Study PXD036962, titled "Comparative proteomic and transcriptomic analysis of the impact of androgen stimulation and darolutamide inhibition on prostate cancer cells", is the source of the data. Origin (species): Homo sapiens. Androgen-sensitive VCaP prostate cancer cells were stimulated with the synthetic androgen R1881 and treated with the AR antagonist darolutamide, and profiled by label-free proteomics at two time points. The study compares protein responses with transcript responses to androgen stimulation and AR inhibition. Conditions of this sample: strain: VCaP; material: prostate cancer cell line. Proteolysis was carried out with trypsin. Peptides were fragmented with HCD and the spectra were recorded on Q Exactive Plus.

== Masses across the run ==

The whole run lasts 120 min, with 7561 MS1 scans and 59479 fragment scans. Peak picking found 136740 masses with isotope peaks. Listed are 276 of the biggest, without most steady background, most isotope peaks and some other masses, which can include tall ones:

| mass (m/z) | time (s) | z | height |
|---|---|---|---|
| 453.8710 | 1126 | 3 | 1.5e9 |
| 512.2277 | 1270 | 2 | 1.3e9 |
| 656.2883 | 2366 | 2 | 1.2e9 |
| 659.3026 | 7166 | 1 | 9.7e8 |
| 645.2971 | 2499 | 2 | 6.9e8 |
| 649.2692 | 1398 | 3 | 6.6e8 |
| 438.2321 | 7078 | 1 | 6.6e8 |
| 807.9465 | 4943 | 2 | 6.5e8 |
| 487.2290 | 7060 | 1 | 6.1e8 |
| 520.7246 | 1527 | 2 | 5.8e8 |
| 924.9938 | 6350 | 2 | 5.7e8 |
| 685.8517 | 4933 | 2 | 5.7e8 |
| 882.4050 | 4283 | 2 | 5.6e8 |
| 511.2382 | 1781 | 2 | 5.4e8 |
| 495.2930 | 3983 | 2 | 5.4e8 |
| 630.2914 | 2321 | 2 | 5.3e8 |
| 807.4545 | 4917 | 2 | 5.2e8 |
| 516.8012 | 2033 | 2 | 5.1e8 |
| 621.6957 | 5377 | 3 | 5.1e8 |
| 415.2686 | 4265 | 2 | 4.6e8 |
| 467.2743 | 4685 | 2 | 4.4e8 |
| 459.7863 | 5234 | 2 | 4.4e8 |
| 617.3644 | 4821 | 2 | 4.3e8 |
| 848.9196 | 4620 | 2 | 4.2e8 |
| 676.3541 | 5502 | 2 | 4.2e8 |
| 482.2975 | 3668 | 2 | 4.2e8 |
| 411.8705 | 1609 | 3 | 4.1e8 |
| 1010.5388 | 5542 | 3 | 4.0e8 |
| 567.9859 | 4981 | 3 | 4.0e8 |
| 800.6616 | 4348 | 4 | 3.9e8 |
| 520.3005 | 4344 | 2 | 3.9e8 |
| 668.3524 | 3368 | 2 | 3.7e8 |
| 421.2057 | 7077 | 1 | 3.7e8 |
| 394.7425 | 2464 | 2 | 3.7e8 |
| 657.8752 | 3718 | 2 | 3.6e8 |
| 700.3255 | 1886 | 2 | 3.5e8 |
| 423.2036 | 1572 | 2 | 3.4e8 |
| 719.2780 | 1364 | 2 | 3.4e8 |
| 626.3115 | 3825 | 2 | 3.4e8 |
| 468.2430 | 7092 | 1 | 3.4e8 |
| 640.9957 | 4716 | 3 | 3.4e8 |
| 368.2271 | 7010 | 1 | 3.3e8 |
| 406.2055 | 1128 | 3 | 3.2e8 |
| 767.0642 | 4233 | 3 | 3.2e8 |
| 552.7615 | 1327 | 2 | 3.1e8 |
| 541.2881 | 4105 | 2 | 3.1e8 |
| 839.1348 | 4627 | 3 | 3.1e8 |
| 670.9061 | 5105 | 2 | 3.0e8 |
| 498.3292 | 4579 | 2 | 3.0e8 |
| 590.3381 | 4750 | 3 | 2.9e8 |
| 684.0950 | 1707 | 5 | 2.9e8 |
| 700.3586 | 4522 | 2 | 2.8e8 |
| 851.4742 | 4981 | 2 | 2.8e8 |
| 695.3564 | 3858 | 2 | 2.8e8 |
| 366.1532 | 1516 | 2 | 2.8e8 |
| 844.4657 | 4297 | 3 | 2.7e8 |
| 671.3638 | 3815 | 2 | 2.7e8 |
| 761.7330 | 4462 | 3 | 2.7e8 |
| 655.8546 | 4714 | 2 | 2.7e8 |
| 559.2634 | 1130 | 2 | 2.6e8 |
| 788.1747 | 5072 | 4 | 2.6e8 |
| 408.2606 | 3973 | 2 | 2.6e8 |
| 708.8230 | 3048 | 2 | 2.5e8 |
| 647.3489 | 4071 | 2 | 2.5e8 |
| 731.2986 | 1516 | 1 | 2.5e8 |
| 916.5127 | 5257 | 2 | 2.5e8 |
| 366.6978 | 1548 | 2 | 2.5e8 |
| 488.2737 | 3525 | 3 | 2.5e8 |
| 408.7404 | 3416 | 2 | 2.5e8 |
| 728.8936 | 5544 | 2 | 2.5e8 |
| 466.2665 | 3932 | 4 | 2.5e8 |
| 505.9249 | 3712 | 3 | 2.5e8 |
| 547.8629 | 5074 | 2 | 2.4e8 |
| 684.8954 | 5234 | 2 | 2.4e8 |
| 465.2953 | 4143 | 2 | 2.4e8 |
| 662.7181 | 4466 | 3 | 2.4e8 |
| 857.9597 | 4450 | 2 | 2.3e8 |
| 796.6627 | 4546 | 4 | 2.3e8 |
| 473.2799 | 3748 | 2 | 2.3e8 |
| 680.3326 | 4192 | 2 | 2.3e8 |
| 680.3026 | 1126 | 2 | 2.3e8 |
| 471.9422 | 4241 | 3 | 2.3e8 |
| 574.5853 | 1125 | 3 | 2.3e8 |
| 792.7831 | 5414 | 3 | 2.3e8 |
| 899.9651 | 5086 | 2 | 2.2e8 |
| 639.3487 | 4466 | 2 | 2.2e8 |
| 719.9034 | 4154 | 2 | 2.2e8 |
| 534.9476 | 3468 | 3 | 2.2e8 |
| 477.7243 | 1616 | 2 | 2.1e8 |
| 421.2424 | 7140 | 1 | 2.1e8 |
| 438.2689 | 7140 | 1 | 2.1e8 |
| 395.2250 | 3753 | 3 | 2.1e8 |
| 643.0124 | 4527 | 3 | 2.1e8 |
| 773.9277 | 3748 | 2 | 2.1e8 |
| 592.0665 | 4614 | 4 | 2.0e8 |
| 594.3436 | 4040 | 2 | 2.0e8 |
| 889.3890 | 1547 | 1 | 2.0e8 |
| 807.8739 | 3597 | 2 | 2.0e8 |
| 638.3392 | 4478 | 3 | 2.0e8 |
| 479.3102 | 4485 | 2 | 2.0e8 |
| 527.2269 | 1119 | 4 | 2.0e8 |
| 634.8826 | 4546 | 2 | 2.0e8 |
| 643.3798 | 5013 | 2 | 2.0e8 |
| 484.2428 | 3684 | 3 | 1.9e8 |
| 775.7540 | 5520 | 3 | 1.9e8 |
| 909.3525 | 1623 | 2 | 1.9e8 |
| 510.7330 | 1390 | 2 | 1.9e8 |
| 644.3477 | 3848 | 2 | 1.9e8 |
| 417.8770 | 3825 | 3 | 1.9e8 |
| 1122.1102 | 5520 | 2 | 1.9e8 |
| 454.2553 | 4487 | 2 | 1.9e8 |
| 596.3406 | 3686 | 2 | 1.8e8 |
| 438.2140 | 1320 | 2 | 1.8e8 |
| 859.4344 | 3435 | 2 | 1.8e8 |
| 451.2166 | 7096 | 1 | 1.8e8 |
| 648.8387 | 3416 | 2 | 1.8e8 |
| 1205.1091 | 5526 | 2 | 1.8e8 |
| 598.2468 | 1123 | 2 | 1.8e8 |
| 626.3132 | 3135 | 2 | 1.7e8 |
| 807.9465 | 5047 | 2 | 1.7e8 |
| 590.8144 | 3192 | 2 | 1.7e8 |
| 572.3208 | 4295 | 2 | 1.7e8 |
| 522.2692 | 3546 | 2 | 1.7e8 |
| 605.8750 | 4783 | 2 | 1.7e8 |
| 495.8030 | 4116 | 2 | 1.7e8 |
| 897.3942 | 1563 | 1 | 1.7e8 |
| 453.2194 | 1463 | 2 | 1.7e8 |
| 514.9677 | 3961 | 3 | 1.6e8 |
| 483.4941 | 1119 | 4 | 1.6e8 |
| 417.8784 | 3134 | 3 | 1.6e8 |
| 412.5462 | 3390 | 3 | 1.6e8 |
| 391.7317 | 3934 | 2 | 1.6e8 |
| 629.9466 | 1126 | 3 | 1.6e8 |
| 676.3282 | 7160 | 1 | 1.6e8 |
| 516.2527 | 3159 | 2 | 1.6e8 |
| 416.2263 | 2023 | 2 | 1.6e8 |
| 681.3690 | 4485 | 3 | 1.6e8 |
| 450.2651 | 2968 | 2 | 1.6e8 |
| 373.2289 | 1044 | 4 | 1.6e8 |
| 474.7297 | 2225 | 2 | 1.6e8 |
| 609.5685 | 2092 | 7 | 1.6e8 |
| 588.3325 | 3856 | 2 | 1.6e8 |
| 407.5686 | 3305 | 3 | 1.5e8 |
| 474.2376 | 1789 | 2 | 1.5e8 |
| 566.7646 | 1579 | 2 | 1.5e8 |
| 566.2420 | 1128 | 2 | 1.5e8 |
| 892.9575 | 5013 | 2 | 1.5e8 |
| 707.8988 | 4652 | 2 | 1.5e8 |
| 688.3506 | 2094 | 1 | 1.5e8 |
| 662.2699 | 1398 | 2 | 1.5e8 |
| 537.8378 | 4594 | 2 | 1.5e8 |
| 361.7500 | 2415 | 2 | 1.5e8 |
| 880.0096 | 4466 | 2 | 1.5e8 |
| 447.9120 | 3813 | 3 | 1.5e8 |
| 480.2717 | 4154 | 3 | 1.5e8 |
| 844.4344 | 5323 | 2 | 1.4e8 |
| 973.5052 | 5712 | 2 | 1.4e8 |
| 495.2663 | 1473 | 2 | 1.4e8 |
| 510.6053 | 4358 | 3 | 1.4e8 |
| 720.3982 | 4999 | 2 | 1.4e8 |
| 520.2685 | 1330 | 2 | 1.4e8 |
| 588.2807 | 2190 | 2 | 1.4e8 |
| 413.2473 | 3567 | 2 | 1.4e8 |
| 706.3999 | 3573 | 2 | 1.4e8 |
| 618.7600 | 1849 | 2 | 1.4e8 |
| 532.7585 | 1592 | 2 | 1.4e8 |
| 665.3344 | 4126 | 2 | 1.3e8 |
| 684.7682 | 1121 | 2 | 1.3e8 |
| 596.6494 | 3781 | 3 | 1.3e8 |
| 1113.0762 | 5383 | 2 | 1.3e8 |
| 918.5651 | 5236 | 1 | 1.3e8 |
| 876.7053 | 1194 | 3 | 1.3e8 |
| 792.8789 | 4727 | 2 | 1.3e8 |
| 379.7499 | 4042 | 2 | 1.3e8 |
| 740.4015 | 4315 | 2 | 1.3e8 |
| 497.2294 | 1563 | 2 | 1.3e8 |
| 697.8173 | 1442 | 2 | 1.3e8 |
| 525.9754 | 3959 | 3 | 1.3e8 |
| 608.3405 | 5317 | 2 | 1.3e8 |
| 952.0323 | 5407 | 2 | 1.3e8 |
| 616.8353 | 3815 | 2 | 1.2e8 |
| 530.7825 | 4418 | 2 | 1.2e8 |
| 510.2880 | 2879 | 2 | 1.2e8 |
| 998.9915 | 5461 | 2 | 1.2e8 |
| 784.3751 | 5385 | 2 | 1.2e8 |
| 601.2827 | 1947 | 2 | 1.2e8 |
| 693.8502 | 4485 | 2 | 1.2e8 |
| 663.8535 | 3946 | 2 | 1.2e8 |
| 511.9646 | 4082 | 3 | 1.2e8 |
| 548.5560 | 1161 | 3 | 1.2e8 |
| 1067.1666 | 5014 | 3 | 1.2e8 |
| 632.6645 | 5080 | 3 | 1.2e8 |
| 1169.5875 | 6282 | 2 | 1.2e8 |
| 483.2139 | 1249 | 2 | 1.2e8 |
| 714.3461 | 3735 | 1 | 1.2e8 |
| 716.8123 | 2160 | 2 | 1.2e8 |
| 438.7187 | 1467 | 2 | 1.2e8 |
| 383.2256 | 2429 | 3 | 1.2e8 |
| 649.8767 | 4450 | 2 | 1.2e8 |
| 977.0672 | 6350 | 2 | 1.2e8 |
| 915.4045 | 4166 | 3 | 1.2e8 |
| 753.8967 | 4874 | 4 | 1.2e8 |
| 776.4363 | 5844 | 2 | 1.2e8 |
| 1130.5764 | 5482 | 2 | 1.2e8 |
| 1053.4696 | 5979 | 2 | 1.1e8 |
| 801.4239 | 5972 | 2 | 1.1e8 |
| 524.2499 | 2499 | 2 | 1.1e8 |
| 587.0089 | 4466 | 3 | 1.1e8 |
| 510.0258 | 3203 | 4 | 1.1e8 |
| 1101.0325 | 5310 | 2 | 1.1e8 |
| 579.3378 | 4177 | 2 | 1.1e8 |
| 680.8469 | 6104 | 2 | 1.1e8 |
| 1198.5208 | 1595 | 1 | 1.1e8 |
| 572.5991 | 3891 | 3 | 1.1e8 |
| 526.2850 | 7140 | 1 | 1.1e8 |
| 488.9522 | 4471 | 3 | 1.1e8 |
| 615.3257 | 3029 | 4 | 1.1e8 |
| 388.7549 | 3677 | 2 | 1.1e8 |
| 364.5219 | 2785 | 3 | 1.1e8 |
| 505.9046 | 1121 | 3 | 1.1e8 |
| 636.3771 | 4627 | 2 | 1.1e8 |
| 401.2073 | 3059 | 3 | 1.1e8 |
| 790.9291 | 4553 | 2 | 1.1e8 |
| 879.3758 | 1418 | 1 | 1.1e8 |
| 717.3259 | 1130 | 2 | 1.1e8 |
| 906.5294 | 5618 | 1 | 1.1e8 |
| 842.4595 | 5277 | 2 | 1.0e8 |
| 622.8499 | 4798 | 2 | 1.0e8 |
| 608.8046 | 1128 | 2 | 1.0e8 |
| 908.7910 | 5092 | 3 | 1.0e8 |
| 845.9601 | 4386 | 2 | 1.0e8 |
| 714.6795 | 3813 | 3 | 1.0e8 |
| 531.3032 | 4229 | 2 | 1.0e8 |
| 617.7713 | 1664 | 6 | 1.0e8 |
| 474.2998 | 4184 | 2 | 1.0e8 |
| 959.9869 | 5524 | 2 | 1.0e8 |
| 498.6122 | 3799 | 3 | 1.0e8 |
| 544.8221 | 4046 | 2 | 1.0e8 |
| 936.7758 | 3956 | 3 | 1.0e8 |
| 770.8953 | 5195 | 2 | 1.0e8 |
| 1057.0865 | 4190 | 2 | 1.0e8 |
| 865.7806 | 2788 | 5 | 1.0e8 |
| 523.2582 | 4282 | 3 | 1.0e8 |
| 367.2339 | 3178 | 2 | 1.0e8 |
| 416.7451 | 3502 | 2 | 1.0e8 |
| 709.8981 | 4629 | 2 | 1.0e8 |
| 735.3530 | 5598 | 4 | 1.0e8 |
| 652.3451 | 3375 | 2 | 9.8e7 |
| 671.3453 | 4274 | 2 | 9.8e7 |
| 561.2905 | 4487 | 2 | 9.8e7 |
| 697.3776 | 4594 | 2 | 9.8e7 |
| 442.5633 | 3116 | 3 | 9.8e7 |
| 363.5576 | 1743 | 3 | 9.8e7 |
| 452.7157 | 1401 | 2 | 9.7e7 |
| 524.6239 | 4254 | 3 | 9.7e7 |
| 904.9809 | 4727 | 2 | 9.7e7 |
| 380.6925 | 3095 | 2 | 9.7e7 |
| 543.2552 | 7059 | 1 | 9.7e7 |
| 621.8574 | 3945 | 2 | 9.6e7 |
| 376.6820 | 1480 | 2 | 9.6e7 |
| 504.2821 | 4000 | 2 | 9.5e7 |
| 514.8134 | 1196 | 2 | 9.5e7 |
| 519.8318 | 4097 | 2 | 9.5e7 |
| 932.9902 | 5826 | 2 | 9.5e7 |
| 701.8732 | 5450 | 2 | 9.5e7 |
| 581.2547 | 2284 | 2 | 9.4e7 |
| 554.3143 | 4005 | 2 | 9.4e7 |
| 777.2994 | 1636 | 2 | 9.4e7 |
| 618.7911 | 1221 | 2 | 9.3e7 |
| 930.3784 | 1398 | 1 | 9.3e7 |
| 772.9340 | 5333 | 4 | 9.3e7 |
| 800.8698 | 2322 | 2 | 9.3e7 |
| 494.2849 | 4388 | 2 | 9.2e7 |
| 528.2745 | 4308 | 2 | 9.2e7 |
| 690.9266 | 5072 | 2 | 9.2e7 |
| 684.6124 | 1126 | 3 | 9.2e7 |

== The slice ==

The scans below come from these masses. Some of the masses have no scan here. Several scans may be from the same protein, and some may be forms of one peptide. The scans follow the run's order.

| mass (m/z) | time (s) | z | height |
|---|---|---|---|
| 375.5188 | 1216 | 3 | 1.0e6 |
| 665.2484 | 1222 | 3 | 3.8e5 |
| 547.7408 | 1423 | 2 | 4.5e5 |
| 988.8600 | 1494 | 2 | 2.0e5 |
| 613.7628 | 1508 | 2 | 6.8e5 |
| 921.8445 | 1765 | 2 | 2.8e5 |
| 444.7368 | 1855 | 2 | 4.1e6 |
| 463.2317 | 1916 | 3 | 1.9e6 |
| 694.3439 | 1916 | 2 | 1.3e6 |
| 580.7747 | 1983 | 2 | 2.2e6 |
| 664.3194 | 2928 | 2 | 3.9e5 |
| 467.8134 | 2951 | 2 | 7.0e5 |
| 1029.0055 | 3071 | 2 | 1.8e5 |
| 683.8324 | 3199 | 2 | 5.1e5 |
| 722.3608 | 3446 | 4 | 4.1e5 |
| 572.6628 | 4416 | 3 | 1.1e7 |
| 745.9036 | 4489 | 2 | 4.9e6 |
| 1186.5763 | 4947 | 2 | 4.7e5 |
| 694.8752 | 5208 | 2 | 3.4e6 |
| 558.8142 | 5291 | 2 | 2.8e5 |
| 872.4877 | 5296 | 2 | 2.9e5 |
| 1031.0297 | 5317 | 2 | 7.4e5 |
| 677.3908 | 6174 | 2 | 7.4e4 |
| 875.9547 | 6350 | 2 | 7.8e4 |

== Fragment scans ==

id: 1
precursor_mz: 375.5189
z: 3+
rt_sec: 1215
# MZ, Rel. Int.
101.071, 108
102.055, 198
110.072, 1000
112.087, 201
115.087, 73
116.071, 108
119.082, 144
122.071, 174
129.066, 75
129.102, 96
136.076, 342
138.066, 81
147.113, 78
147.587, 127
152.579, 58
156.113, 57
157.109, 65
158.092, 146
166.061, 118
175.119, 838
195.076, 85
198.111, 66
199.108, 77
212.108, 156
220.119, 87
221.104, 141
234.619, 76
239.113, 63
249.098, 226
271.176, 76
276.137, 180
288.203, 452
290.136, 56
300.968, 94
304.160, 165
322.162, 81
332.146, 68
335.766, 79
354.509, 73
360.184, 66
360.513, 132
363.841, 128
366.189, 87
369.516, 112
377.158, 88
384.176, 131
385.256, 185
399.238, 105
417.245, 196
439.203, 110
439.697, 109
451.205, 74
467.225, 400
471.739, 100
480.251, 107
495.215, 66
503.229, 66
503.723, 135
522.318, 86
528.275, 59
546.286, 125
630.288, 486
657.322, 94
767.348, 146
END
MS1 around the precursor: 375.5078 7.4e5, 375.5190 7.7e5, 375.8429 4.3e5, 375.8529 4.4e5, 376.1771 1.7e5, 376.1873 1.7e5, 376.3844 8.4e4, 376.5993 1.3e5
First choice: [Formyl]-HREQEELR, 90%
Source protein: Paraspeckle component 1 (PSPC1, Q8WXF1)
Peak labels: 101.07 = imm Q; 102.06 = imm E; 110.07 = imm H; 112.09 = imm R-NH3; 138.07 = a1; 152.58 = b2-H2O(2+); 157.11 = y1-H2O; 158.09 = y1-NH3; 166.06 = b1; 175.12 = y1; 271.18 = y2-NH3; 288.20 = y2; 290.14 = b4(2+); 322.16 = b2; 369.52 = p-H2O(3+); 399.24 = y3-H2O; 417.25 = y3; 451.21 = b3; 471.74 = y7-NH3(2+); 480.25 = y7(2+); 528.28 = y4-H2O; 546.29 = y4; 657.32 = y5-NH3

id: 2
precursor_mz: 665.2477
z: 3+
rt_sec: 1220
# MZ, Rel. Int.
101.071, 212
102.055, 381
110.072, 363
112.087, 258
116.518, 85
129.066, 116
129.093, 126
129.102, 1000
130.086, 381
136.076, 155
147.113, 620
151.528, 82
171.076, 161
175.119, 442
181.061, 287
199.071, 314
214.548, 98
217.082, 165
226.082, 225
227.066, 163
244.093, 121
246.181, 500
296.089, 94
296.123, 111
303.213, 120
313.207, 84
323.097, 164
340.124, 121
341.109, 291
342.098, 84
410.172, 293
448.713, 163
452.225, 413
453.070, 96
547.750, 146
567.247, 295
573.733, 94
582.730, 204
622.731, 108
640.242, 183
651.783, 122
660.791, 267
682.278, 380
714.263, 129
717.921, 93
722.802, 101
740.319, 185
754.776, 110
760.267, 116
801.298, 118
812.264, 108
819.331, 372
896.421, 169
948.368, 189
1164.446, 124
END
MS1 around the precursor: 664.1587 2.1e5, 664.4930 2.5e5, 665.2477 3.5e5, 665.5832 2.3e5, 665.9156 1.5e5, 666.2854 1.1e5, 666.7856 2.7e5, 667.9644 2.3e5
First choice: QDNQNDDSEEHDDGGYR, 90%
Source protein: tRNA:m(4)X modification enzyme TRM13 homolog (TRMT13, Q9NUP7)
Peak labels: 101.07 = a1; 102.06 = imm E; 110.07 = imm H; 112.09 = imm R-NH3; 136.08 = imm Y; 175.12 = y1; 199.07 = int. SE-H2O; 217.08 = int. SE; 226.08 = b2-H2O; 227.07 = b2-NH3; 244.09 = b2; 340.12 = b3-H2O; 341.11 = b3-NH3; 410.17 = y7(2+); 452.23 = y4; 567.25 = y5; 573.73 = y10-H2O(2+); 582.73 = y10(2+); 640.24 = y11(2+); 682.28 = y6; 754.78 = y13(2+); 819.33 = y7; 948.37 = y8; 1164.45 = y10

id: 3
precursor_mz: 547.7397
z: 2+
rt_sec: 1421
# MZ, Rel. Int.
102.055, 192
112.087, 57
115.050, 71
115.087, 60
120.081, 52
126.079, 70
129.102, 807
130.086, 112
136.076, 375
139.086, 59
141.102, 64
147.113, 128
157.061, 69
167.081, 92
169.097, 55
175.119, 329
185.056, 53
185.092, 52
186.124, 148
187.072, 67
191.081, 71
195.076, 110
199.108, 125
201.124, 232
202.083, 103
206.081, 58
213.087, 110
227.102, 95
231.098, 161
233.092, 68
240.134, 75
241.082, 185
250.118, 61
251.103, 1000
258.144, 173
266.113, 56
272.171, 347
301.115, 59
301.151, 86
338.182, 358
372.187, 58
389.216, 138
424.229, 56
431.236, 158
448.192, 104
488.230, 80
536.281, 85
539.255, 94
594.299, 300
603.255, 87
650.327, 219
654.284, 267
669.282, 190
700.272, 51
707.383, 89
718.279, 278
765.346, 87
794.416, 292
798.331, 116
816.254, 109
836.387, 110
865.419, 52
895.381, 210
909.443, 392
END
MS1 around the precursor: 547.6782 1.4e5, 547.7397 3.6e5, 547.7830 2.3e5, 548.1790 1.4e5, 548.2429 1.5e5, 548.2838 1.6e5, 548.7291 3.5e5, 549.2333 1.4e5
First choice: EEADNFNQK, 99%
Source protein: Microtubule cross-linking factor 2 (MTCL2, O94964)
Peak labels: 102.06 = a1; 120.08 = imm F; 129.10 = y1-H2O; 130.09 = y1-NH3; 147.11 = y1; 231.10 = a2; 241.08 = b2-H2O; 258.14 = y2-NH3; 372.19 = y3-NH3; 389.22 = y3; 536.28 = y4; 650.33 = y5; 765.35 = y6; 836.39 = y7
Another precursor seems to contribute: GKDSLYAQGR/2 at m/z 547.78, with 175.12 = y1; 186.12 = b2; 301.15 = b3; 431.24 = y4; 594.30 = y5; 707.38 = y6; 794.42 = y7; 909.44 = y8

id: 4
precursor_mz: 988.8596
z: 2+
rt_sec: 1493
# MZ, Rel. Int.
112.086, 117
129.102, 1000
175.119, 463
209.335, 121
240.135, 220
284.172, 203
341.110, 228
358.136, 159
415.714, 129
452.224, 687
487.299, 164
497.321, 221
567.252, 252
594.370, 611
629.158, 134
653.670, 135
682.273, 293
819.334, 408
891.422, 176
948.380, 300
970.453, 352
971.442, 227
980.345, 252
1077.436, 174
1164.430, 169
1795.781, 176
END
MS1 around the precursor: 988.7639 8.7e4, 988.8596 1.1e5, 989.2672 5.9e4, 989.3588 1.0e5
Against scan 2, the neutral mass is about 17.02 Da lighter. Recurring here: that scan's y1, y4, y5, y6, y7 and y8.
First choice: [Gln->pyro-Glu]-QDNQNDDSEEHDDGGYR, 99%
Source protein: tRNA:m(4)X modification enzyme TRM13 homolog (TRMT13, Q9NUP7)
Peak labels: 112.09 = imm R-NH3; 175.12 = y1; 341.11 = b3; 358.14 = int. DNQ; 452.22 = y4; 567.25 = y5; 682.27 = y6; 819.33 = y7; 948.38 = y8; 980.35 = p-NH3(2+); 1077.44 = y9

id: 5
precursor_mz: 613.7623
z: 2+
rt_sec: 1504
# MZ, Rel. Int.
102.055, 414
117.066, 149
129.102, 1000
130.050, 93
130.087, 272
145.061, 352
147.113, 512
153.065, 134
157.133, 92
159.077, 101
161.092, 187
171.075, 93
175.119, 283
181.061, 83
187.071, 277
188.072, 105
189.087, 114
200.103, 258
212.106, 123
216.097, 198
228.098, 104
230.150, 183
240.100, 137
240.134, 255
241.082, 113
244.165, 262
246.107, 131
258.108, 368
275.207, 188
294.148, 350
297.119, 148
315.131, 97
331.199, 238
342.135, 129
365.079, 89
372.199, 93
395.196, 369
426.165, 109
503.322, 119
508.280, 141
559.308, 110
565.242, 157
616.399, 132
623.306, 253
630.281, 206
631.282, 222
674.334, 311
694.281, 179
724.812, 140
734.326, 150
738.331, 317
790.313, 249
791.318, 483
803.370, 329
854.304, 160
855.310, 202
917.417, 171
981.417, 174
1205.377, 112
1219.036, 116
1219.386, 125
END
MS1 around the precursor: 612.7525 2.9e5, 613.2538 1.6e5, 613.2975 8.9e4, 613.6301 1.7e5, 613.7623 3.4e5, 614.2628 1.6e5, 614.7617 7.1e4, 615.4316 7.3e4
First choice: SGTNEDDLTM[Oxidation]K, 99%
Source protein: DNA-directed RNA polymerase III subunit RPC1 (POLR3A, O14802)
Peak labels: 102.06 = imm E; 117.07 = a2; 129.10 = y1-H2O; 130.09 = y1-NH3; 145.06 = b2; 147.11 = y1; 228.10 = b3-H2O; 230.15 = y2-CH4SO; 246.11 = b3; 294.15 = y2; 331.20 = y3-CH4SO; 395.20 = y3; 508.28 = y4; 559.31 = y5-CH4SO; 623.31 = y5; 674.33 = y6-CH4SO; 738.33 = y6; 917.42 = y8-CH4SO; 981.42 = y8

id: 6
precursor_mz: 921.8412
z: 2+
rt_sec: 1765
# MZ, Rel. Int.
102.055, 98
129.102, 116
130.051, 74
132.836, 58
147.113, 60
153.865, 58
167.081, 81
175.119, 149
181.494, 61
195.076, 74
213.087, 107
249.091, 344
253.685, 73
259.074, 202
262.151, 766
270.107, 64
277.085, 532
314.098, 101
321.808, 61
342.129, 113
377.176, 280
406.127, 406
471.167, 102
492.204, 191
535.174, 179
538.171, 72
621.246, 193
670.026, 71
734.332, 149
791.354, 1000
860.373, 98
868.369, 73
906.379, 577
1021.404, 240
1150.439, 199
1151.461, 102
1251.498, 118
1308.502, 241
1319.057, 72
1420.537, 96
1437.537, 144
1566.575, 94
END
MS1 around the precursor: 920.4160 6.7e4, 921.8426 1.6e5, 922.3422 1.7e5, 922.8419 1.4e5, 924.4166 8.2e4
First choice: M[Oxidation]EEEGTEDN[Deamidated]GLEDDSR, 99%
Source protein: Scaffold attachment factor B2 (SAFB2, Q14151)
Peak labels: 102.06 = imm E; 175.12 = y1; 213.09 = b2-CH4SO; 249.09 = a2; 259.07 = b2-H2O; 262.15 = y2; 277.09 = b2; 342.13 = b3-CH4SO; 377.18 = y3; 406.13 = b3; 492.20 = y4; 535.17 = b4; 621.25 = y5; 734.33 = y6; 791.35 = y7; 906.38 = y8; 1021.40 = y9; 1150.44 = y10; 1251.50 = y11; 1308.50 = y12; 1420.54 = y13-NH3

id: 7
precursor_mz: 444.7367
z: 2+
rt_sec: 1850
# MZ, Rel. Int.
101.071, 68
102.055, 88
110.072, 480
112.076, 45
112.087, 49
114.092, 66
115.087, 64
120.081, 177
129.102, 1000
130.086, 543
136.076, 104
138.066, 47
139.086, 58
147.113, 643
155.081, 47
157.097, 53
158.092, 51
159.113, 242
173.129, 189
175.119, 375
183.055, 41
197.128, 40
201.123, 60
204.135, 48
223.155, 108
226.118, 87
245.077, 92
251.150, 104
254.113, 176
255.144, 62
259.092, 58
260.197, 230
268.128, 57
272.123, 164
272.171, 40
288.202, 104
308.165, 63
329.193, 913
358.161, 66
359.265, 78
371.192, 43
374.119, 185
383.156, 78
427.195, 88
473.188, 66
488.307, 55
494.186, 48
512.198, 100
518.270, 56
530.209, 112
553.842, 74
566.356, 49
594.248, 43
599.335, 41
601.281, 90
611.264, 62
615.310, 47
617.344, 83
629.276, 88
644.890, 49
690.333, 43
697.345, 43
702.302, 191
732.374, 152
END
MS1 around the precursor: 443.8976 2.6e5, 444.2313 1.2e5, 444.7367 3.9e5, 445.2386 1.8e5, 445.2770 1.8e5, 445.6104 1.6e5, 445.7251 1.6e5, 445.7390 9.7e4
First choice: [Formyl]-KDEEVLK, 90%
Source protein: Spliceosome RNA helicase DDX39B (DDX39B, Q13838) (or a close relative)
Peak labels: 102.06 = imm E; 129.10 = a1; 130.09 = y1-NH3; 147.11 = y1; 157.10 = b1; 245.08 = int. DE; 254.11 = b2-H2O; 259.09 = int. EE; 260.20 = y2; 272.12 = b2; 358.16 = int. EEV; 359.27 = y3; 374.12 = int. DEE; 383.16 = b3-H2O; 473.19 = int. DEEV; 488.31 = y4; 512.20 = b4-H2O; 530.21 = b4; 599.34 = y5-H2O; 601.28 = a5; 611.26 = b5-H2O; 617.34 = y5; 629.28 = b5; 732.37 = y6

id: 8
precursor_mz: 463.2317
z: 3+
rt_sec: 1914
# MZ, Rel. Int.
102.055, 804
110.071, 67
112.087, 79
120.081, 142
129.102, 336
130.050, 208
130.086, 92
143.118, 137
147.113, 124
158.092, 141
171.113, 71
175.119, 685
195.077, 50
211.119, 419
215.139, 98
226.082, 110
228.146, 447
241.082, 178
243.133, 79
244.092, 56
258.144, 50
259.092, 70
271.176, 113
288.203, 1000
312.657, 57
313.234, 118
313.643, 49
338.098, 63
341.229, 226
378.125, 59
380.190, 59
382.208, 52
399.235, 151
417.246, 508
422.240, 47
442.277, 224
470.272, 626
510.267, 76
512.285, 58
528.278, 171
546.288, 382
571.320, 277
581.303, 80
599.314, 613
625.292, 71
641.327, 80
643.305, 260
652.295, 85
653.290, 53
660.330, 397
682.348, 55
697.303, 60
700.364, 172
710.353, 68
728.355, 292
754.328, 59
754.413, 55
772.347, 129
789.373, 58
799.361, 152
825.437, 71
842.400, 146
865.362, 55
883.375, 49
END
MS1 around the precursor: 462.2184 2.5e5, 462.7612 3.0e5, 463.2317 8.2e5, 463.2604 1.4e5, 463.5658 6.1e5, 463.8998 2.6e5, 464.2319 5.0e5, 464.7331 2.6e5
First choice: ARLEEENEELR, 99%
Source protein: Microtubule cross-linking factor 2 (MTCL2, O94964)
Peak labels: 102.06 = imm E; 112.09 = imm R-NH3; 158.09 = y1-NH3; 175.12 = y1; 211.12 = b2-NH3; 215.14 = int. LE-CO; 226.08 = int. EN-H2O; 228.15 = b2; 241.08 = int. EE-H2O; 243.13 = int. LE; 244.09 = int. EN; 259.09 = int. EE; 271.18 = y2-NH3; 288.20 = y2; 313.23 = a3; 341.23 = b3; 399.24 = y3-H2O; 417.25 = y3; 442.28 = a4; 470.27 = b4; 528.28 = y4-H2O; 546.29 = y4; 571.32 = a5; 581.30 = b5-H2O; 599.31 = b5; 643.31 = y5-NH3; 660.33 = y5; 700.36 = a6; 710.35 = b6-H2O; 728.36 = b6; 772.35 = y6-NH3; 789.37 = y6; 842.40 = b7

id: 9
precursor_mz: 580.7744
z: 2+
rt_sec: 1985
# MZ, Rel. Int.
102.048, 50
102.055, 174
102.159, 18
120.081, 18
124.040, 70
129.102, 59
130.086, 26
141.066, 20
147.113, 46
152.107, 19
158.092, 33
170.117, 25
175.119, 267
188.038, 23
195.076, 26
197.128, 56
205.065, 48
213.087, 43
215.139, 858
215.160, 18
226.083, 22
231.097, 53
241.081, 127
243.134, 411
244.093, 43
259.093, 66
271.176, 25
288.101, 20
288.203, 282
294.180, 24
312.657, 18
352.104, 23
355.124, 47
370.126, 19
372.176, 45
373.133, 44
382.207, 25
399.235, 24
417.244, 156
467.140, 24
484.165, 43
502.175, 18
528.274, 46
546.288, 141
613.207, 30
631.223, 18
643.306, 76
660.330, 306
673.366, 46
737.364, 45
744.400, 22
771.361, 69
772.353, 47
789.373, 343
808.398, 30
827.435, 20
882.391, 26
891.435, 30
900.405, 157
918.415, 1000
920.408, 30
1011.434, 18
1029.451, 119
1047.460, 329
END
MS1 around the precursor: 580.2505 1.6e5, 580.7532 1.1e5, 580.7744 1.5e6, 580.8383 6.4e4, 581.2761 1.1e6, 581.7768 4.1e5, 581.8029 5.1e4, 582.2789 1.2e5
Compared with scan 8, this peptide measures about 227.14 Da lighter. Shared peaks include scan 8's y1, y2, y3, y4, y5 and y6. Shifted by that mass: scan 8's b4 to 243.13 (b2 here), b5 to 372.18 (b3 here).
First choice: LEEENEELR, 99%
Source protein: Microtubule cross-linking factor 2 (MTCL2, O94964)
Peak labels: 102.06 = imm E; 158.09 = y1-NH3; 175.12 = y1; 215.14 = a2; 226.08 = int. EN-H2O; 231.10 = int. EE-CO; 241.08 = int. EE-H2O; 243.13 = b2; 244.09 = int. EN; 259.09 = int. EE; 271.18 = y2-NH3; 288.20 = y2; 355.12 = int. EEN-H2O; 372.18 = b3; 373.13 = int. EEN; 399.24 = y3-H2O; 417.24 = y3; 502.18 = int. EEEN; 528.27 = y4-H2O; 546.29 = y4; 643.31 = y5-NH3; 660.33 = y5; 771.36 = y6-H2O; 772.35 = y6-NH3; 789.37 = y6; 900.41 = y7-H2O; 918.42 = y7; 1029.45 = y8-H2O; 1047.46 = y8

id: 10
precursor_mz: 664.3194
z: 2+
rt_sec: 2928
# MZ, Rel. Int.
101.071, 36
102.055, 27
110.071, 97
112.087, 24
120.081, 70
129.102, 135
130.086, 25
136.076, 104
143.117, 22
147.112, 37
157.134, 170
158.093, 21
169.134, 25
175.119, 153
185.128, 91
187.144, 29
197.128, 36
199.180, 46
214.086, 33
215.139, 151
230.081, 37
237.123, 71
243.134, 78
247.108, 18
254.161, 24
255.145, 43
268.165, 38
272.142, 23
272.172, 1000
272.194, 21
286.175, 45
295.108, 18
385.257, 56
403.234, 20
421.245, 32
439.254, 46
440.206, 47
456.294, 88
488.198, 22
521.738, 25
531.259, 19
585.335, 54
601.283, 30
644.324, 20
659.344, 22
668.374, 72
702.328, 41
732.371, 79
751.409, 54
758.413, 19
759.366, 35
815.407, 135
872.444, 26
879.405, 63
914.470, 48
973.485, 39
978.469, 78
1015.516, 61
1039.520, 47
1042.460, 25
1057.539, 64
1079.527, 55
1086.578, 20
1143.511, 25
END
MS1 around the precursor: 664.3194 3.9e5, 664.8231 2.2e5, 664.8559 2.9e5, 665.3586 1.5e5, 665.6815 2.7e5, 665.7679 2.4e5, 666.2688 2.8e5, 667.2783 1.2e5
First choice: ALTYM[Oxidation]M[Oxidation]EALPR, 90%
Source protein: E3 ubiquitin-protein ligase TRIP12 (TRIP12, Q14669)
Peak labels: 102.06 = imm E; 112.09 = imm R-NH3; 136.08 = imm Y; 157.13 = a2; 158.09 = y1-NH3; 175.12 = y1; 185.13 = b2; 187.14 = int. LT-CO; 197.13 = int. LT-H2O; 215.14 = int. LT; 254.16 = y2-H2O; 255.15 = y2-NH3; 268.17 = b3-H2O; 272.17 = y2; 286.18 = b3; 385.26 = y3; 440.21 = y7(2+); 456.29 = y4; 521.74 = y8(2+); 585.34 = y5; 668.37 = y6-CH4SO; 732.37 = y6; 815.41 = y7-CH4SO; 879.41 = y7; 978.47 = y8-CH4SO; 1042.46 = y8; 1143.51 = y9

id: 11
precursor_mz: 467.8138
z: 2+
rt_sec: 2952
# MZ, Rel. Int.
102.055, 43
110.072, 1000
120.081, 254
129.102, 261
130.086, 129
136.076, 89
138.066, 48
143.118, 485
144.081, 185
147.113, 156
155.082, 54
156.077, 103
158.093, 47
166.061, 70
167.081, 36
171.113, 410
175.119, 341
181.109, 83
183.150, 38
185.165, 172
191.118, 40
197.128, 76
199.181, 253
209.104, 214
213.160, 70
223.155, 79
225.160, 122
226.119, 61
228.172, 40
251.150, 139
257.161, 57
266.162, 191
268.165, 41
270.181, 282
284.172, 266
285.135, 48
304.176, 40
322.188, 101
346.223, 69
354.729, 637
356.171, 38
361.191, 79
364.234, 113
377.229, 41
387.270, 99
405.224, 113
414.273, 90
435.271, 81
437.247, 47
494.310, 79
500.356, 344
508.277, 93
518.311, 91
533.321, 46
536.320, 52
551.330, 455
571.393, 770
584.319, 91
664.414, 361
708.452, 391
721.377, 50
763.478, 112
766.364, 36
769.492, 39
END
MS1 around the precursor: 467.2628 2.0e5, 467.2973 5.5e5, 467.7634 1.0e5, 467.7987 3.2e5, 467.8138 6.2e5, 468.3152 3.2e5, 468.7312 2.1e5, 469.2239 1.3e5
First choice: LIHAILVR, 99%
Source protein: Microtubule cross-linking factor 2 (MTCL2, O94964)
Peak labels: 110.07 = imm H; 158.09 = y1-NH3; 175.12 = y1; 199.18 = a2; 257.16 = y2-NH3; 322.19 = int. IHA; 346.22 = b3-H2O; 354.73 = y6(2+); 364.23 = b3; 387.27 = y3; 435.27 = b4; 500.36 = y4; 571.39 = y5; 708.45 = y6

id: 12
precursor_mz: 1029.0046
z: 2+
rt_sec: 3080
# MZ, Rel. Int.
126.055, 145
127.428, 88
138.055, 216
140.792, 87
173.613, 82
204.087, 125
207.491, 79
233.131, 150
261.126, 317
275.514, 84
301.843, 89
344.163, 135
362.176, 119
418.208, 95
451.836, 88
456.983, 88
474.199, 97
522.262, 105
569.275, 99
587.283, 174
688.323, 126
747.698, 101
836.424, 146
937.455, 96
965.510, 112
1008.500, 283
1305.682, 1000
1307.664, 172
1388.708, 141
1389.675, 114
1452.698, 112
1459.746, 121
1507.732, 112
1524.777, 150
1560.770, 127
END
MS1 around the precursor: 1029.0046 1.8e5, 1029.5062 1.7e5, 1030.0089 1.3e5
First choice: M[Oxidation]LTATAM[Oxidation]PTVATSVQSPYR, 90%
Source protein: Ubiquitin carboxyl-terminal hydrolase 24 (USP24, Q9UPU5)
Peak labels: 233.13 = a2; 261.13 = b2; 344.16 = b3-H2O; 362.18 = b3; 418.21 = y3-NH3; 522.26 = y4; 587.28 = b6-H2O; 836.42 = y7; 937.46 = y8; 1008.50 = y9; 1305.68 = y12; 1388.71 = y13-CH4SO; 1389.68 = b14-H2O; 1452.70 = y13; 1459.75 = y14-CH4SO

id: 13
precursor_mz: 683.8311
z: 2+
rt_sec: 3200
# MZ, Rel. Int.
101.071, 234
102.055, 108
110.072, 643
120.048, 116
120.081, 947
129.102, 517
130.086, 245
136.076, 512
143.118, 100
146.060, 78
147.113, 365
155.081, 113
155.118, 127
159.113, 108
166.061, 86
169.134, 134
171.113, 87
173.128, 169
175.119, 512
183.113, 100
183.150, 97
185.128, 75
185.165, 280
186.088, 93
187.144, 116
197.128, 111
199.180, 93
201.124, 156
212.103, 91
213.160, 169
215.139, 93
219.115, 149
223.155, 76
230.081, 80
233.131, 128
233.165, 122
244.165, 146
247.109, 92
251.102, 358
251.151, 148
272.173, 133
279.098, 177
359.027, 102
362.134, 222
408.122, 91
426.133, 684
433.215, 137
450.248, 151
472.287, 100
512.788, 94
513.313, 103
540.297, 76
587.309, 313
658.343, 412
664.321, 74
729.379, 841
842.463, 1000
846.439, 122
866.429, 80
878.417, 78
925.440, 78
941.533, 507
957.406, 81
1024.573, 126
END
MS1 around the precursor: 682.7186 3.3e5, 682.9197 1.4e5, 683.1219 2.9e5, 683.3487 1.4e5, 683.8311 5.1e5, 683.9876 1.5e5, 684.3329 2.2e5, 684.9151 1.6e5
First choice: DYM[Oxidation]VLAAHFQR, 99%
Source protein: Zinc finger protein 592 (ZNF592, Q92610)
Peak labels: 101.07 = imm Q; 110.07 = imm H; 120.08 = imm F; 136.08 = imm Y; 175.12 = y1; 185.13 = int. LA; 185.17 = int. VL-CO; 213.16 = int. VL; 251.10 = a2; 279.10 = b2; 362.13 = b3-CH4SO; 408.12 = b3-H2O; 426.13 = b3; 433.22 = y3-NH3; 450.25 = y3; 587.31 = y4; 658.34 = y5; 729.38 = y6; 842.46 = y7; 941.53 = y8; 1024.57 = y9-CH4SO

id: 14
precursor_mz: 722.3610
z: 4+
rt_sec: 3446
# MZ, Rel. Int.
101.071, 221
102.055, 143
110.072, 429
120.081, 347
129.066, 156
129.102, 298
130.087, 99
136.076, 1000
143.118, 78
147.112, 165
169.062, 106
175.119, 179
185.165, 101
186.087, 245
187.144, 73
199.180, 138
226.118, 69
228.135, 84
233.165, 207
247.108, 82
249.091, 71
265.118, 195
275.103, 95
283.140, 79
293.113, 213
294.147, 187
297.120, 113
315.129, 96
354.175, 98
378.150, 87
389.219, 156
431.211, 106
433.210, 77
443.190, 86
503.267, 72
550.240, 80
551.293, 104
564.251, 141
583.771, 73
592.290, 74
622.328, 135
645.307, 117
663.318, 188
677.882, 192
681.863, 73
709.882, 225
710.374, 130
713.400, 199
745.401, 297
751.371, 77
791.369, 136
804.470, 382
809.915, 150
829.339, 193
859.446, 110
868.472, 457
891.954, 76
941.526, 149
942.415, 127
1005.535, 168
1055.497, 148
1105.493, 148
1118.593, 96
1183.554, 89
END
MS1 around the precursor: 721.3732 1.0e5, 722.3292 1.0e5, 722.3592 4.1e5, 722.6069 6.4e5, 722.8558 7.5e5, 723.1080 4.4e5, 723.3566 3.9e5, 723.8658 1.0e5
First choice: LATM[Oxidation]MVQGQEYEAGGSVIHPLNLHM[Oxidation]K, 85% / LATMM[Oxidation]VQGQEYEAGGSVIHPLNLHM[Oxidation]K, 5%
Source protein: Prenylcysteine oxidase 1 (PCYOX1, Q9UHG3)
Peak labels for the first candidate: 101.07 = imm Q; 102.06 = imm E; 110.07 = imm H; 129.07 = int. AG; 129.10 = y1-H2O; 130.09 = y1-NH3; 136.08 = imm Y; 147.11 = y1; 186.09 = int. QG; 228.14 = int. VQ; 249.09 = int. TM[Oxidation]; 265.12 = int. EY-CO; 275.10 = int. EY-H2O; 293.11 = int. EY; 294.15 = y2; 297.12 = int. GQE-H2O; 315.13 = int. GQE; 378.15 = int. M[Oxidation]MV; 431.21 = y3; 433.21 = b4; 443.19 = int. QGQE; 503.27 = y8(2+); 551.29 = y9-NH3(2+); 564.25 = b5; 645.31 = b6-H2O; 663.32 = b6; 677.88 = y13-CH4SO(2+); 709.88 = y13(2+); 713.40 = y14-CH4SO(2+); 745.40 = y14(2+); 791.37 = b7; 804.47 = y7-CH4SO; 809.92 = y15(2+); 868.47 = y7; 941.53 = y8-CH4SO; 1005.54 = y8; 1105.49 = b10; 1118.59 = y9

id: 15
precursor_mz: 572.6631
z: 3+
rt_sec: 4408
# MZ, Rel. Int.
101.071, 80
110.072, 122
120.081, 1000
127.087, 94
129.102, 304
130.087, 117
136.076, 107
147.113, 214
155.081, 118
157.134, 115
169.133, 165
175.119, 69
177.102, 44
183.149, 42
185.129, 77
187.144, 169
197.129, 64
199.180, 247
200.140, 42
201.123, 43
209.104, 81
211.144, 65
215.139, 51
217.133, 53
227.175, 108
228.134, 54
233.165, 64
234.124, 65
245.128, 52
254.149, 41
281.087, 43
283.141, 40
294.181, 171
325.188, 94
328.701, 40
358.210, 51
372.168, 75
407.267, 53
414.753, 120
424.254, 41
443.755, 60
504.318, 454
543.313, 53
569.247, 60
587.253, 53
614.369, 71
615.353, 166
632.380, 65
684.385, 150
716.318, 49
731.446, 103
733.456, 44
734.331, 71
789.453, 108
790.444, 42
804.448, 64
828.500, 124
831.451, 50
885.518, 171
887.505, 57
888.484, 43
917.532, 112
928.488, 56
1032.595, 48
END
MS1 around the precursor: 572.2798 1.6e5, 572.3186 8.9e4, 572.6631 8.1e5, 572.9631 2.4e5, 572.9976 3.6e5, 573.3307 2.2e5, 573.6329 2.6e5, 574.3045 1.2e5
First choice: IAKEEIFGPVQPLFK, 99%
Source protein: Aldehyde dehydrogenase X, mitochondrial (ALDH1B1, P30837)
Peak labels: 101.07 = imm Q; 120.08 = imm F; 127.09 = int. GP-CO; 129.10 = y1-H2O; 130.09 = y1-NH3; 147.11 = y1; 155.08 = int. GP; 157.13 = a2; 169.13 = int. PV-CO; 183.15 = int. PL-CO; 185.13 = b2; 197.13 = int. PV; 200.14 = int. AK; 211.14 = int. PL; 228.13 = int. VQ; 254.15 = int. GPV; 294.18 = y2; 325.19 = int. PVQ; 358.21 = int. PLF; 407.27 = y3; 414.75 = y7(2+); 424.25 = b4-H2O; 504.32 = y4; 615.35 = y5-NH3; 632.38 = y5; 684.39 = b6; 731.45 = y6; 828.50 = y7; 885.52 = y8; 888.48 = b8; 1032.60 = y9

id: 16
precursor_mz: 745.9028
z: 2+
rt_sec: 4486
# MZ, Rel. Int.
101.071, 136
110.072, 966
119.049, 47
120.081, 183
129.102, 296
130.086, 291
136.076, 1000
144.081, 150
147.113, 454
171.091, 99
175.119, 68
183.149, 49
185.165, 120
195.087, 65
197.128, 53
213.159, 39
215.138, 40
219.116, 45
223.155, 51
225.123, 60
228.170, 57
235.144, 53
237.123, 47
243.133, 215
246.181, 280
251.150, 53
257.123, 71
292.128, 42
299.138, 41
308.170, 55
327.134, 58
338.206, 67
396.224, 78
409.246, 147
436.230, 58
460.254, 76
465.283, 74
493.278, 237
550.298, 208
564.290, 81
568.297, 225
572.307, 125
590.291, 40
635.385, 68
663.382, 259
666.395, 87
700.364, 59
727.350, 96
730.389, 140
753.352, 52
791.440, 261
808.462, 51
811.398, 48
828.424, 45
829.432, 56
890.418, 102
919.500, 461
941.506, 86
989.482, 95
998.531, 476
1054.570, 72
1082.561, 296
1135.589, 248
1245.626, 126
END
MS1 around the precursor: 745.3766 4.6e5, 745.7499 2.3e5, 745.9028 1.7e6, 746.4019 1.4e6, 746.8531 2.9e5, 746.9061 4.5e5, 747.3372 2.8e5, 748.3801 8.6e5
First choice: [Formyl]-LTLHGLQQYYVK, 80%
Source protein: Spliceosome RNA helicase DDX39B (DDX39B, Q13838) (or a close relative), if the peptide is right
Peak labels: 101.07 = imm Q; 110.07 = imm H; 129.10 = y1-H2O; 130.09 = y1-NH3; 136.08 = imm Y; 147.11 = y1; 195.09 = int. HG; 215.14 = a2; 223.16 = int. LH-CO; 225.12 = b2-H2O; 228.17 = y2-H2O; 243.13 = b2; 246.18 = y2; 251.15 = int. LH; 257.12 = int. QQ; 292.13 = int. QY; 299.14 = int. YY-CO; 308.17 = int. LHG; 327.13 = int. YY; 338.21 = b3-H2O; 396.22 = b7(2+); 409.25 = y3; 436.23 = int. HGLQ; 460.25 = b8(2+); 465.28 = a4; 493.28 = b4; 550.30 = b5; 568.30 = y9(2+); 572.31 = y4; 635.39 = a6; 663.38 = b6; 700.36 = y5; 791.44 = b7; 811.40 = y6-NH3; 828.42 = y6; 919.50 = b8; 941.51 = y7; 998.53 = y8; 1054.57 = a9; 1082.56 = b9; 1135.59 = y9; 1245.63 = b10

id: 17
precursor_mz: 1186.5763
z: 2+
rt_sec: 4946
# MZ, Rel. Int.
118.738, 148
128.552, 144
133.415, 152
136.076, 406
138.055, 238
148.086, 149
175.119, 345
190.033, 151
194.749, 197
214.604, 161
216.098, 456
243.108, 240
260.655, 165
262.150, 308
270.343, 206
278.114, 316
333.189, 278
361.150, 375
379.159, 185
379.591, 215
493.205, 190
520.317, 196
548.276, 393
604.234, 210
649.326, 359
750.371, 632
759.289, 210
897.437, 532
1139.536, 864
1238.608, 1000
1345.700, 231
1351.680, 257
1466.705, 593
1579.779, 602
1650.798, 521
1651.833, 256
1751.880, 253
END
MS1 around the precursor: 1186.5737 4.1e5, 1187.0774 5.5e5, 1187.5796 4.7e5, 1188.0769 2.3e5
First choice: NTYNQTALDIVNQFTTSQASR, 99%
Source protein: Caskin-2 (CASKIN2, Q8WXE0)
Peak labels: 136.08 = imm Y; 175.12 = y1; 216.10 = b2; 243.11 = int. NQ; 262.15 = y2; 278.11 = int. YN; 333.19 = y3; 361.15 = b3-H2O; 379.16 = b3; 493.21 = b4; 548.28 = y5; 604.23 = b5-NH3; 649.33 = y6; 750.37 = y7; 897.44 = y8; 1139.54 = y10; 1238.61 = y11; 1351.68 = y12; 1466.71 = y13; 1579.78 = y14; 1751.88 = y16

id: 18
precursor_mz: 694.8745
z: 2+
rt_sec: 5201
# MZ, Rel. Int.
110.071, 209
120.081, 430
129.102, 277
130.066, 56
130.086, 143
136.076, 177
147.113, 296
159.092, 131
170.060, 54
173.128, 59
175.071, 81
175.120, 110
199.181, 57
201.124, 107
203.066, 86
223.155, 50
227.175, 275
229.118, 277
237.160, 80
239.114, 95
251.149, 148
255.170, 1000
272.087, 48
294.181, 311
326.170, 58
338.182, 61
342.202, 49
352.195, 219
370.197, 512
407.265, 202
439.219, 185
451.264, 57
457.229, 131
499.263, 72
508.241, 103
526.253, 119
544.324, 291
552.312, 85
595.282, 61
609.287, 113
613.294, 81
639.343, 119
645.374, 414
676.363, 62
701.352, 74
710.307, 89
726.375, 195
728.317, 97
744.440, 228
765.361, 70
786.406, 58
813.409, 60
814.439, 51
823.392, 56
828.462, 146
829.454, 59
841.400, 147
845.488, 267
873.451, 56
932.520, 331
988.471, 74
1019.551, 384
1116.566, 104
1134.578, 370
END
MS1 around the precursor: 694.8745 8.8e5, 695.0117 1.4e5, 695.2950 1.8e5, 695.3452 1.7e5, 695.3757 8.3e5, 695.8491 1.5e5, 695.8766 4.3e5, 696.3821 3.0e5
First choice: [Formyl]-LLDSSTVTHLFK, 90%
Source protein: Proteasome subunit alpha type-6 (PSMA6, P60900)
Peak labels: 110.07 = imm H; 120.08 = imm F; 129.10 = y1-H2O; 130.09 = y1-NH3; 147.11 = y1; 173.13 = int. TV-CO; 175.07 = int. SS; 201.12 = int. TV; 203.07 = int. DS; 223.16 = int. HL-CO; 227.18 = a2; 229.12 = int. LD; 237.16 = b2-H2O; 239.11 = int. TH; 251.15 = int. HL; 255.17 = b2; 294.18 = y2; 338.18 = int. VTH; 342.20 = a3; 352.20 = int. THL; 370.20 = b3; 407.27 = y3; 439.22 = b4-H2O; 451.26 = int. VTHL; 457.23 = b4; 499.26 = int. THLF; 526.25 = b5-H2O; 544.32 = y4; 645.37 = y5; 744.44 = y6; 828.46 = y7-NH3; 845.49 = y7; 932.52 = y8; 1019.55 = y9; 1116.57 = y10-H2O; 1134.58 = y10

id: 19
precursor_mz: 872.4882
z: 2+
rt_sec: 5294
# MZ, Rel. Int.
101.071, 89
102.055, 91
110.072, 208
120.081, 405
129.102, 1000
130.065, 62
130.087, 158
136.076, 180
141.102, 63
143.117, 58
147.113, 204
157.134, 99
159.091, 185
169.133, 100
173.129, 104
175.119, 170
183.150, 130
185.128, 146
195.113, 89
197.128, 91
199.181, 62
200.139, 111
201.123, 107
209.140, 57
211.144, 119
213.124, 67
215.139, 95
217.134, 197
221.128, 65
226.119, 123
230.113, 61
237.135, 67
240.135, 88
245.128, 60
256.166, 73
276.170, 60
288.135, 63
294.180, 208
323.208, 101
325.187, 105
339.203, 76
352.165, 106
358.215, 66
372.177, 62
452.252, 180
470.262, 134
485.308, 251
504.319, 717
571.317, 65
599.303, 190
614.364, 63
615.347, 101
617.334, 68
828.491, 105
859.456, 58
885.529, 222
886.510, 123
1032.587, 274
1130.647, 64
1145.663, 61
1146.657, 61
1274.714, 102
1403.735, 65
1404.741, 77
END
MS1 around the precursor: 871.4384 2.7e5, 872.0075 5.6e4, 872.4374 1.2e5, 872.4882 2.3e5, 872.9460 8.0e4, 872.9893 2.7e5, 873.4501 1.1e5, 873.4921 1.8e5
Against scan 15, this peptide measures about 27.99 Da heavier. The peaks in common include scan 15's y1, y2, y4, y7, y8 and y9. Moved by the same mass: scan 15's b2 to 213.12.
First choice: [Formyl]-IAKEEIFGPVQPLFK, 85%
Source protein: Aldehyde dehydrogenase X, mitochondrial (ALDH1B1, P30837)
Peak labels: 101.07 = imm Q; 102.06 = imm E; 120.08 = imm F; 129.10 = y1-H2O; 130.09 = y1-NH3; 147.11 = y1; 169.13 = int. PV-CO; 183.15 = int. PL-CO; 185.13 = a2; 195.11 = b2-H2O; 197.13 = int. PV; 200.14 = int. AK; 211.14 = int. PL; 213.12 = b2; 226.12 = int. QP; 276.17 = y2-H2O; 294.18 = y2; 323.21 = b3-H2O; 325.19 = int. PVQ; 339.20 = int. QPL; 358.22 = int. PLF; 372.18 = int. EEI; 452.25 = b4-H2O; 470.26 = b4; 504.32 = y4; 599.30 = b5; 615.35 = y5-NH3; 828.49 = y7; 859.46 = b7; 885.53 = y8; 1032.59 = y9; 1145.66 = y10; 1146.66 = y10+i; 1274.71 = y11; 1403.74 = y12; 1404.74 = y12+i

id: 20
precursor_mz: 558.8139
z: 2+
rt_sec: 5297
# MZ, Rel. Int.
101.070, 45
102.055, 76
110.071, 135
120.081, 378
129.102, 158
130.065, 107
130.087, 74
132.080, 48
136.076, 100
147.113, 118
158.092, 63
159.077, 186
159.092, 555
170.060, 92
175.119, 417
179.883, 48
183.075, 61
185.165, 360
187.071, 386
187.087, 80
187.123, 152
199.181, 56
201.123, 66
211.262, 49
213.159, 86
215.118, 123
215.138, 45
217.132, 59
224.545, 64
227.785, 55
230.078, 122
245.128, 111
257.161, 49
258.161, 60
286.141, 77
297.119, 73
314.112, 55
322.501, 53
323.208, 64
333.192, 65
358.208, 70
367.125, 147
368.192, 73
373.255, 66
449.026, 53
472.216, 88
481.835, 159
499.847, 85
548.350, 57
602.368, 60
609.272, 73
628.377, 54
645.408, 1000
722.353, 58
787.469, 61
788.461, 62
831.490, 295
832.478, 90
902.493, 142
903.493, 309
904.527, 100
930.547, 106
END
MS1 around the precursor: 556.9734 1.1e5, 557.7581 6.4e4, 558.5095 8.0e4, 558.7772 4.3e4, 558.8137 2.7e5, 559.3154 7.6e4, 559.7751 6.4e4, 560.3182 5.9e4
First choice: GEVWPFLLR, 99%
Source protein: TBC1 domain family member 16 (TBC1D16, Q8TBP0)
Peak labels: 102.06 = imm E; 120.08 = imm F; 158.09 = y1-NH3; 159.08 = a2; 159.09 = imm W; 175.12 = y1; 187.07 = b2; 217.13 = int. PF-CO; 245.13 = int. PF; 286.14 = b3; 323.21 = y5(2+); 472.22 = b4; 548.35 = y4; 628.38 = y5-NH3; 645.41 = y5; 831.49 = y6; 930.55 = y7

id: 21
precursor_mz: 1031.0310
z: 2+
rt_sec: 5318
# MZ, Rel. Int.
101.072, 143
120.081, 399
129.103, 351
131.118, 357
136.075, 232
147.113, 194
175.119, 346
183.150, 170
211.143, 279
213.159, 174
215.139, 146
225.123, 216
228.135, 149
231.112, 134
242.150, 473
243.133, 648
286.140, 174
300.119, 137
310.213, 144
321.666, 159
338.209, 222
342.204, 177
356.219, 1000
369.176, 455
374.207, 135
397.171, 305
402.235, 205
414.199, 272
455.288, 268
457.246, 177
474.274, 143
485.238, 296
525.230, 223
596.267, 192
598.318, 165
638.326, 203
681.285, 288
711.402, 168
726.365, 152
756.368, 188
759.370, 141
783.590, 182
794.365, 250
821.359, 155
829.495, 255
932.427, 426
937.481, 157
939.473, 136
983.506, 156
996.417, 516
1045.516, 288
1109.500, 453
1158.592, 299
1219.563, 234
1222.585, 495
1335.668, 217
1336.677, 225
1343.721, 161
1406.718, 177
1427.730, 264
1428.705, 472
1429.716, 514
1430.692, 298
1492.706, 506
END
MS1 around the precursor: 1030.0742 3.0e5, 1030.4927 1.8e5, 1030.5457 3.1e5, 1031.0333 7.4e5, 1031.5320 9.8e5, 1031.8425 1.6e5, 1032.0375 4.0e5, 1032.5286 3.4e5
First choice: LQN[Deamidated]GLQALLISDLSNM[Oxidation]EGK, 95%
Source protein: Nardilysin (NRDC, O43847)
Peak labels: 101.07 = imm Q; 129.10 = y1-H2O; 147.11 = y1; 225.12 = b2-NH3; 242.15 = b2; 397.17 = b4-NH3; 414.20 = b4; 638.33 = b6-NH3; 681.29 = y6; 726.37 = b7; 759.37 = y14-NH3(2+); 794.37 = y7; 932.43 = y9-CH4SO; 996.42 = y9; 1109.50 = y10; 1158.59 = y11-CH4SO; 1222.59 = y11; 1335.67 = y12; 1336.68 = y12+i; 1406.72 = y13

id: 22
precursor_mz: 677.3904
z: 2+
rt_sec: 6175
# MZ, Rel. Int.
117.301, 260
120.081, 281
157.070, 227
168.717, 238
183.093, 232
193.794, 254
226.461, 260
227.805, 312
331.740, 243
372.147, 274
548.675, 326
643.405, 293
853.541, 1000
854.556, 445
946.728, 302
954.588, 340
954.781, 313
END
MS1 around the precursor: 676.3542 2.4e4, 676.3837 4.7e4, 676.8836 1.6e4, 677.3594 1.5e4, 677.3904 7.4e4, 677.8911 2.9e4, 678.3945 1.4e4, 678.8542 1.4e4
First choice: DGGGLTPLELLLR, 85%
Source protein: Ankyrin repeat domain-containing protein 9 (ANKRD9, Q96BM1)
Peak labels: 643.41 = y5; 853.54 = y7; 954.59 = y8

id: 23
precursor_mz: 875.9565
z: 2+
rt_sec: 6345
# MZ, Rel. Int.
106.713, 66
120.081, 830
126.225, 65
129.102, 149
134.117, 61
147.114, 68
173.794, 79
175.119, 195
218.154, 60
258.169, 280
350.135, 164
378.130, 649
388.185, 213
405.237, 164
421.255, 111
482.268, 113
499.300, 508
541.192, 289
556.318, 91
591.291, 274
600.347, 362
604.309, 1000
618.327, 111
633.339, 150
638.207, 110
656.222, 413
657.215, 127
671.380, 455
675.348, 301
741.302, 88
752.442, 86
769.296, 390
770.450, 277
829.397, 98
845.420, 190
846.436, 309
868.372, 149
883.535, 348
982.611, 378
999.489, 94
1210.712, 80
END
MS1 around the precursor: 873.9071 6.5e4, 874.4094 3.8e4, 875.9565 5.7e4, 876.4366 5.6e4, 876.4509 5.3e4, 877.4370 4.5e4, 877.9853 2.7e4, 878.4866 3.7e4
First choice: [Formyl]-SDFYDIVLVATPLNR, 90%
Source protein: Prenylcysteine oxidase 1 (PCYOX1, Q9UHG3)
Peak labels: 120.08 = imm F; 175.12 = y1; 350.14 = a3; 378.13 = b3; 482.27 = y4-NH3; 499.30 = y4; 541.19 = b4; 600.35 = y5; 638.21 = b5-H2O; 656.22 = b5; 671.38 = y6; 752.44 = y7-H2O; 769.30 = b6; 770.45 = y7; 868.37 = b7; 883.54 = y8; 982.61 = y9; 1210.71 = y11

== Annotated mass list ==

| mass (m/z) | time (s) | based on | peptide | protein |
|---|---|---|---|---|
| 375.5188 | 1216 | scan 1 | [Formyl]-HREQEELR | PSPC1 |
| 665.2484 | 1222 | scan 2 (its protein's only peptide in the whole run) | QDNQNDDSEEHDDGGYR | TRMT13 (rests on one peptide) |
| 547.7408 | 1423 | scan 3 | EEADNFNQK | MTCL2 |
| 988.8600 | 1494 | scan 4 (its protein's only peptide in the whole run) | [Gln->pyro-Glu]-QDNQNDDSEEHDDGGYR | TRMT13 (rests on one peptide) |
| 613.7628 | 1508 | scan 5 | SGTNEDDLTM[Oxidation]K | POLR3A |
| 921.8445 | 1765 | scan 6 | M[Oxidation]EEEGTEDN[Deamidated]GLEDDSR | SAFB2 |
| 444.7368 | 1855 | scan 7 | [Formyl]-KDEEVLK | DDX39B (or a close relative) |
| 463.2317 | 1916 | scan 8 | ARLEEENEELR | MTCL2 |
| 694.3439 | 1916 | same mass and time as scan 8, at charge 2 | ARLEEENEELR | MTCL2 |
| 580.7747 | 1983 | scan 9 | LEEENEELR | MTCL2 |
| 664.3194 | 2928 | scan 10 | ALTYM[Oxidation]M[Oxidation]EALPR | TRIP12 |
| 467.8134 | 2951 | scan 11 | LIHAILVR | MTCL2 |
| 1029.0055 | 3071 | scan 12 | M[Oxidation]LTATAM[Oxidation]PTVATSVQSPYR | USP24 |
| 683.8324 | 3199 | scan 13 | DYM[Oxidation]VLAAHFQR | ZNF592 |
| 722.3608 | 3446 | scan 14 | LATM[Oxidation]MVQGQEYEAGGSVIHPLNLHM[Oxidation]K (site uncertain) | PCYOX1 |
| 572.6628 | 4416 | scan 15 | IAKEEIFGPVQPLFK | ALDH1B1 |
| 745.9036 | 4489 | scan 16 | [Formyl]-LTLHGLQQYYVK (uncertain) | DDX39B (or a close relative), if the peptide is right |
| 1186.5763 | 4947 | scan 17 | NTYNQTALDIVNQFTTSQASR | CASKIN2 |
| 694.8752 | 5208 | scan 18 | [Formyl]-LLDSSTVTHLFK | PSMA6 |
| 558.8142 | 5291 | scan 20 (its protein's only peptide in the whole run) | GEVWPFLLR | TBC1D16 (rests on one peptide) |
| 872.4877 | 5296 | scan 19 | [Formyl]-IAKEEIFGPVQPLFK | ALDH1B1 |
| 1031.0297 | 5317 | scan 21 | LQN[Deamidated]GLQALLISDLSNM[Oxidation]EGK | NRDC |
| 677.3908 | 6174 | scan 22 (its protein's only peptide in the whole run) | DGGGLTPLELLLR | ANKRD9 (rests on one peptide) |
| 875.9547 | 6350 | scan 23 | [Formyl]-SDFYDIVLVATPLNR | PCYOX1 |

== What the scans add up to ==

- Scans 3, 8, 9 and 11: 4 peptides of Microtubule cross-linking factor 2 (MTCL2, O94964). These scans cover residues 325-335, 709-716 and 850-858 of its 1661 residues.
- Scans 14 and 23: 2 peptides of Prenylcysteine oxidase 1 (PCYOX1, Q9UHG3). These scans cover residues 75-100 and 305-319 of its 505 residues.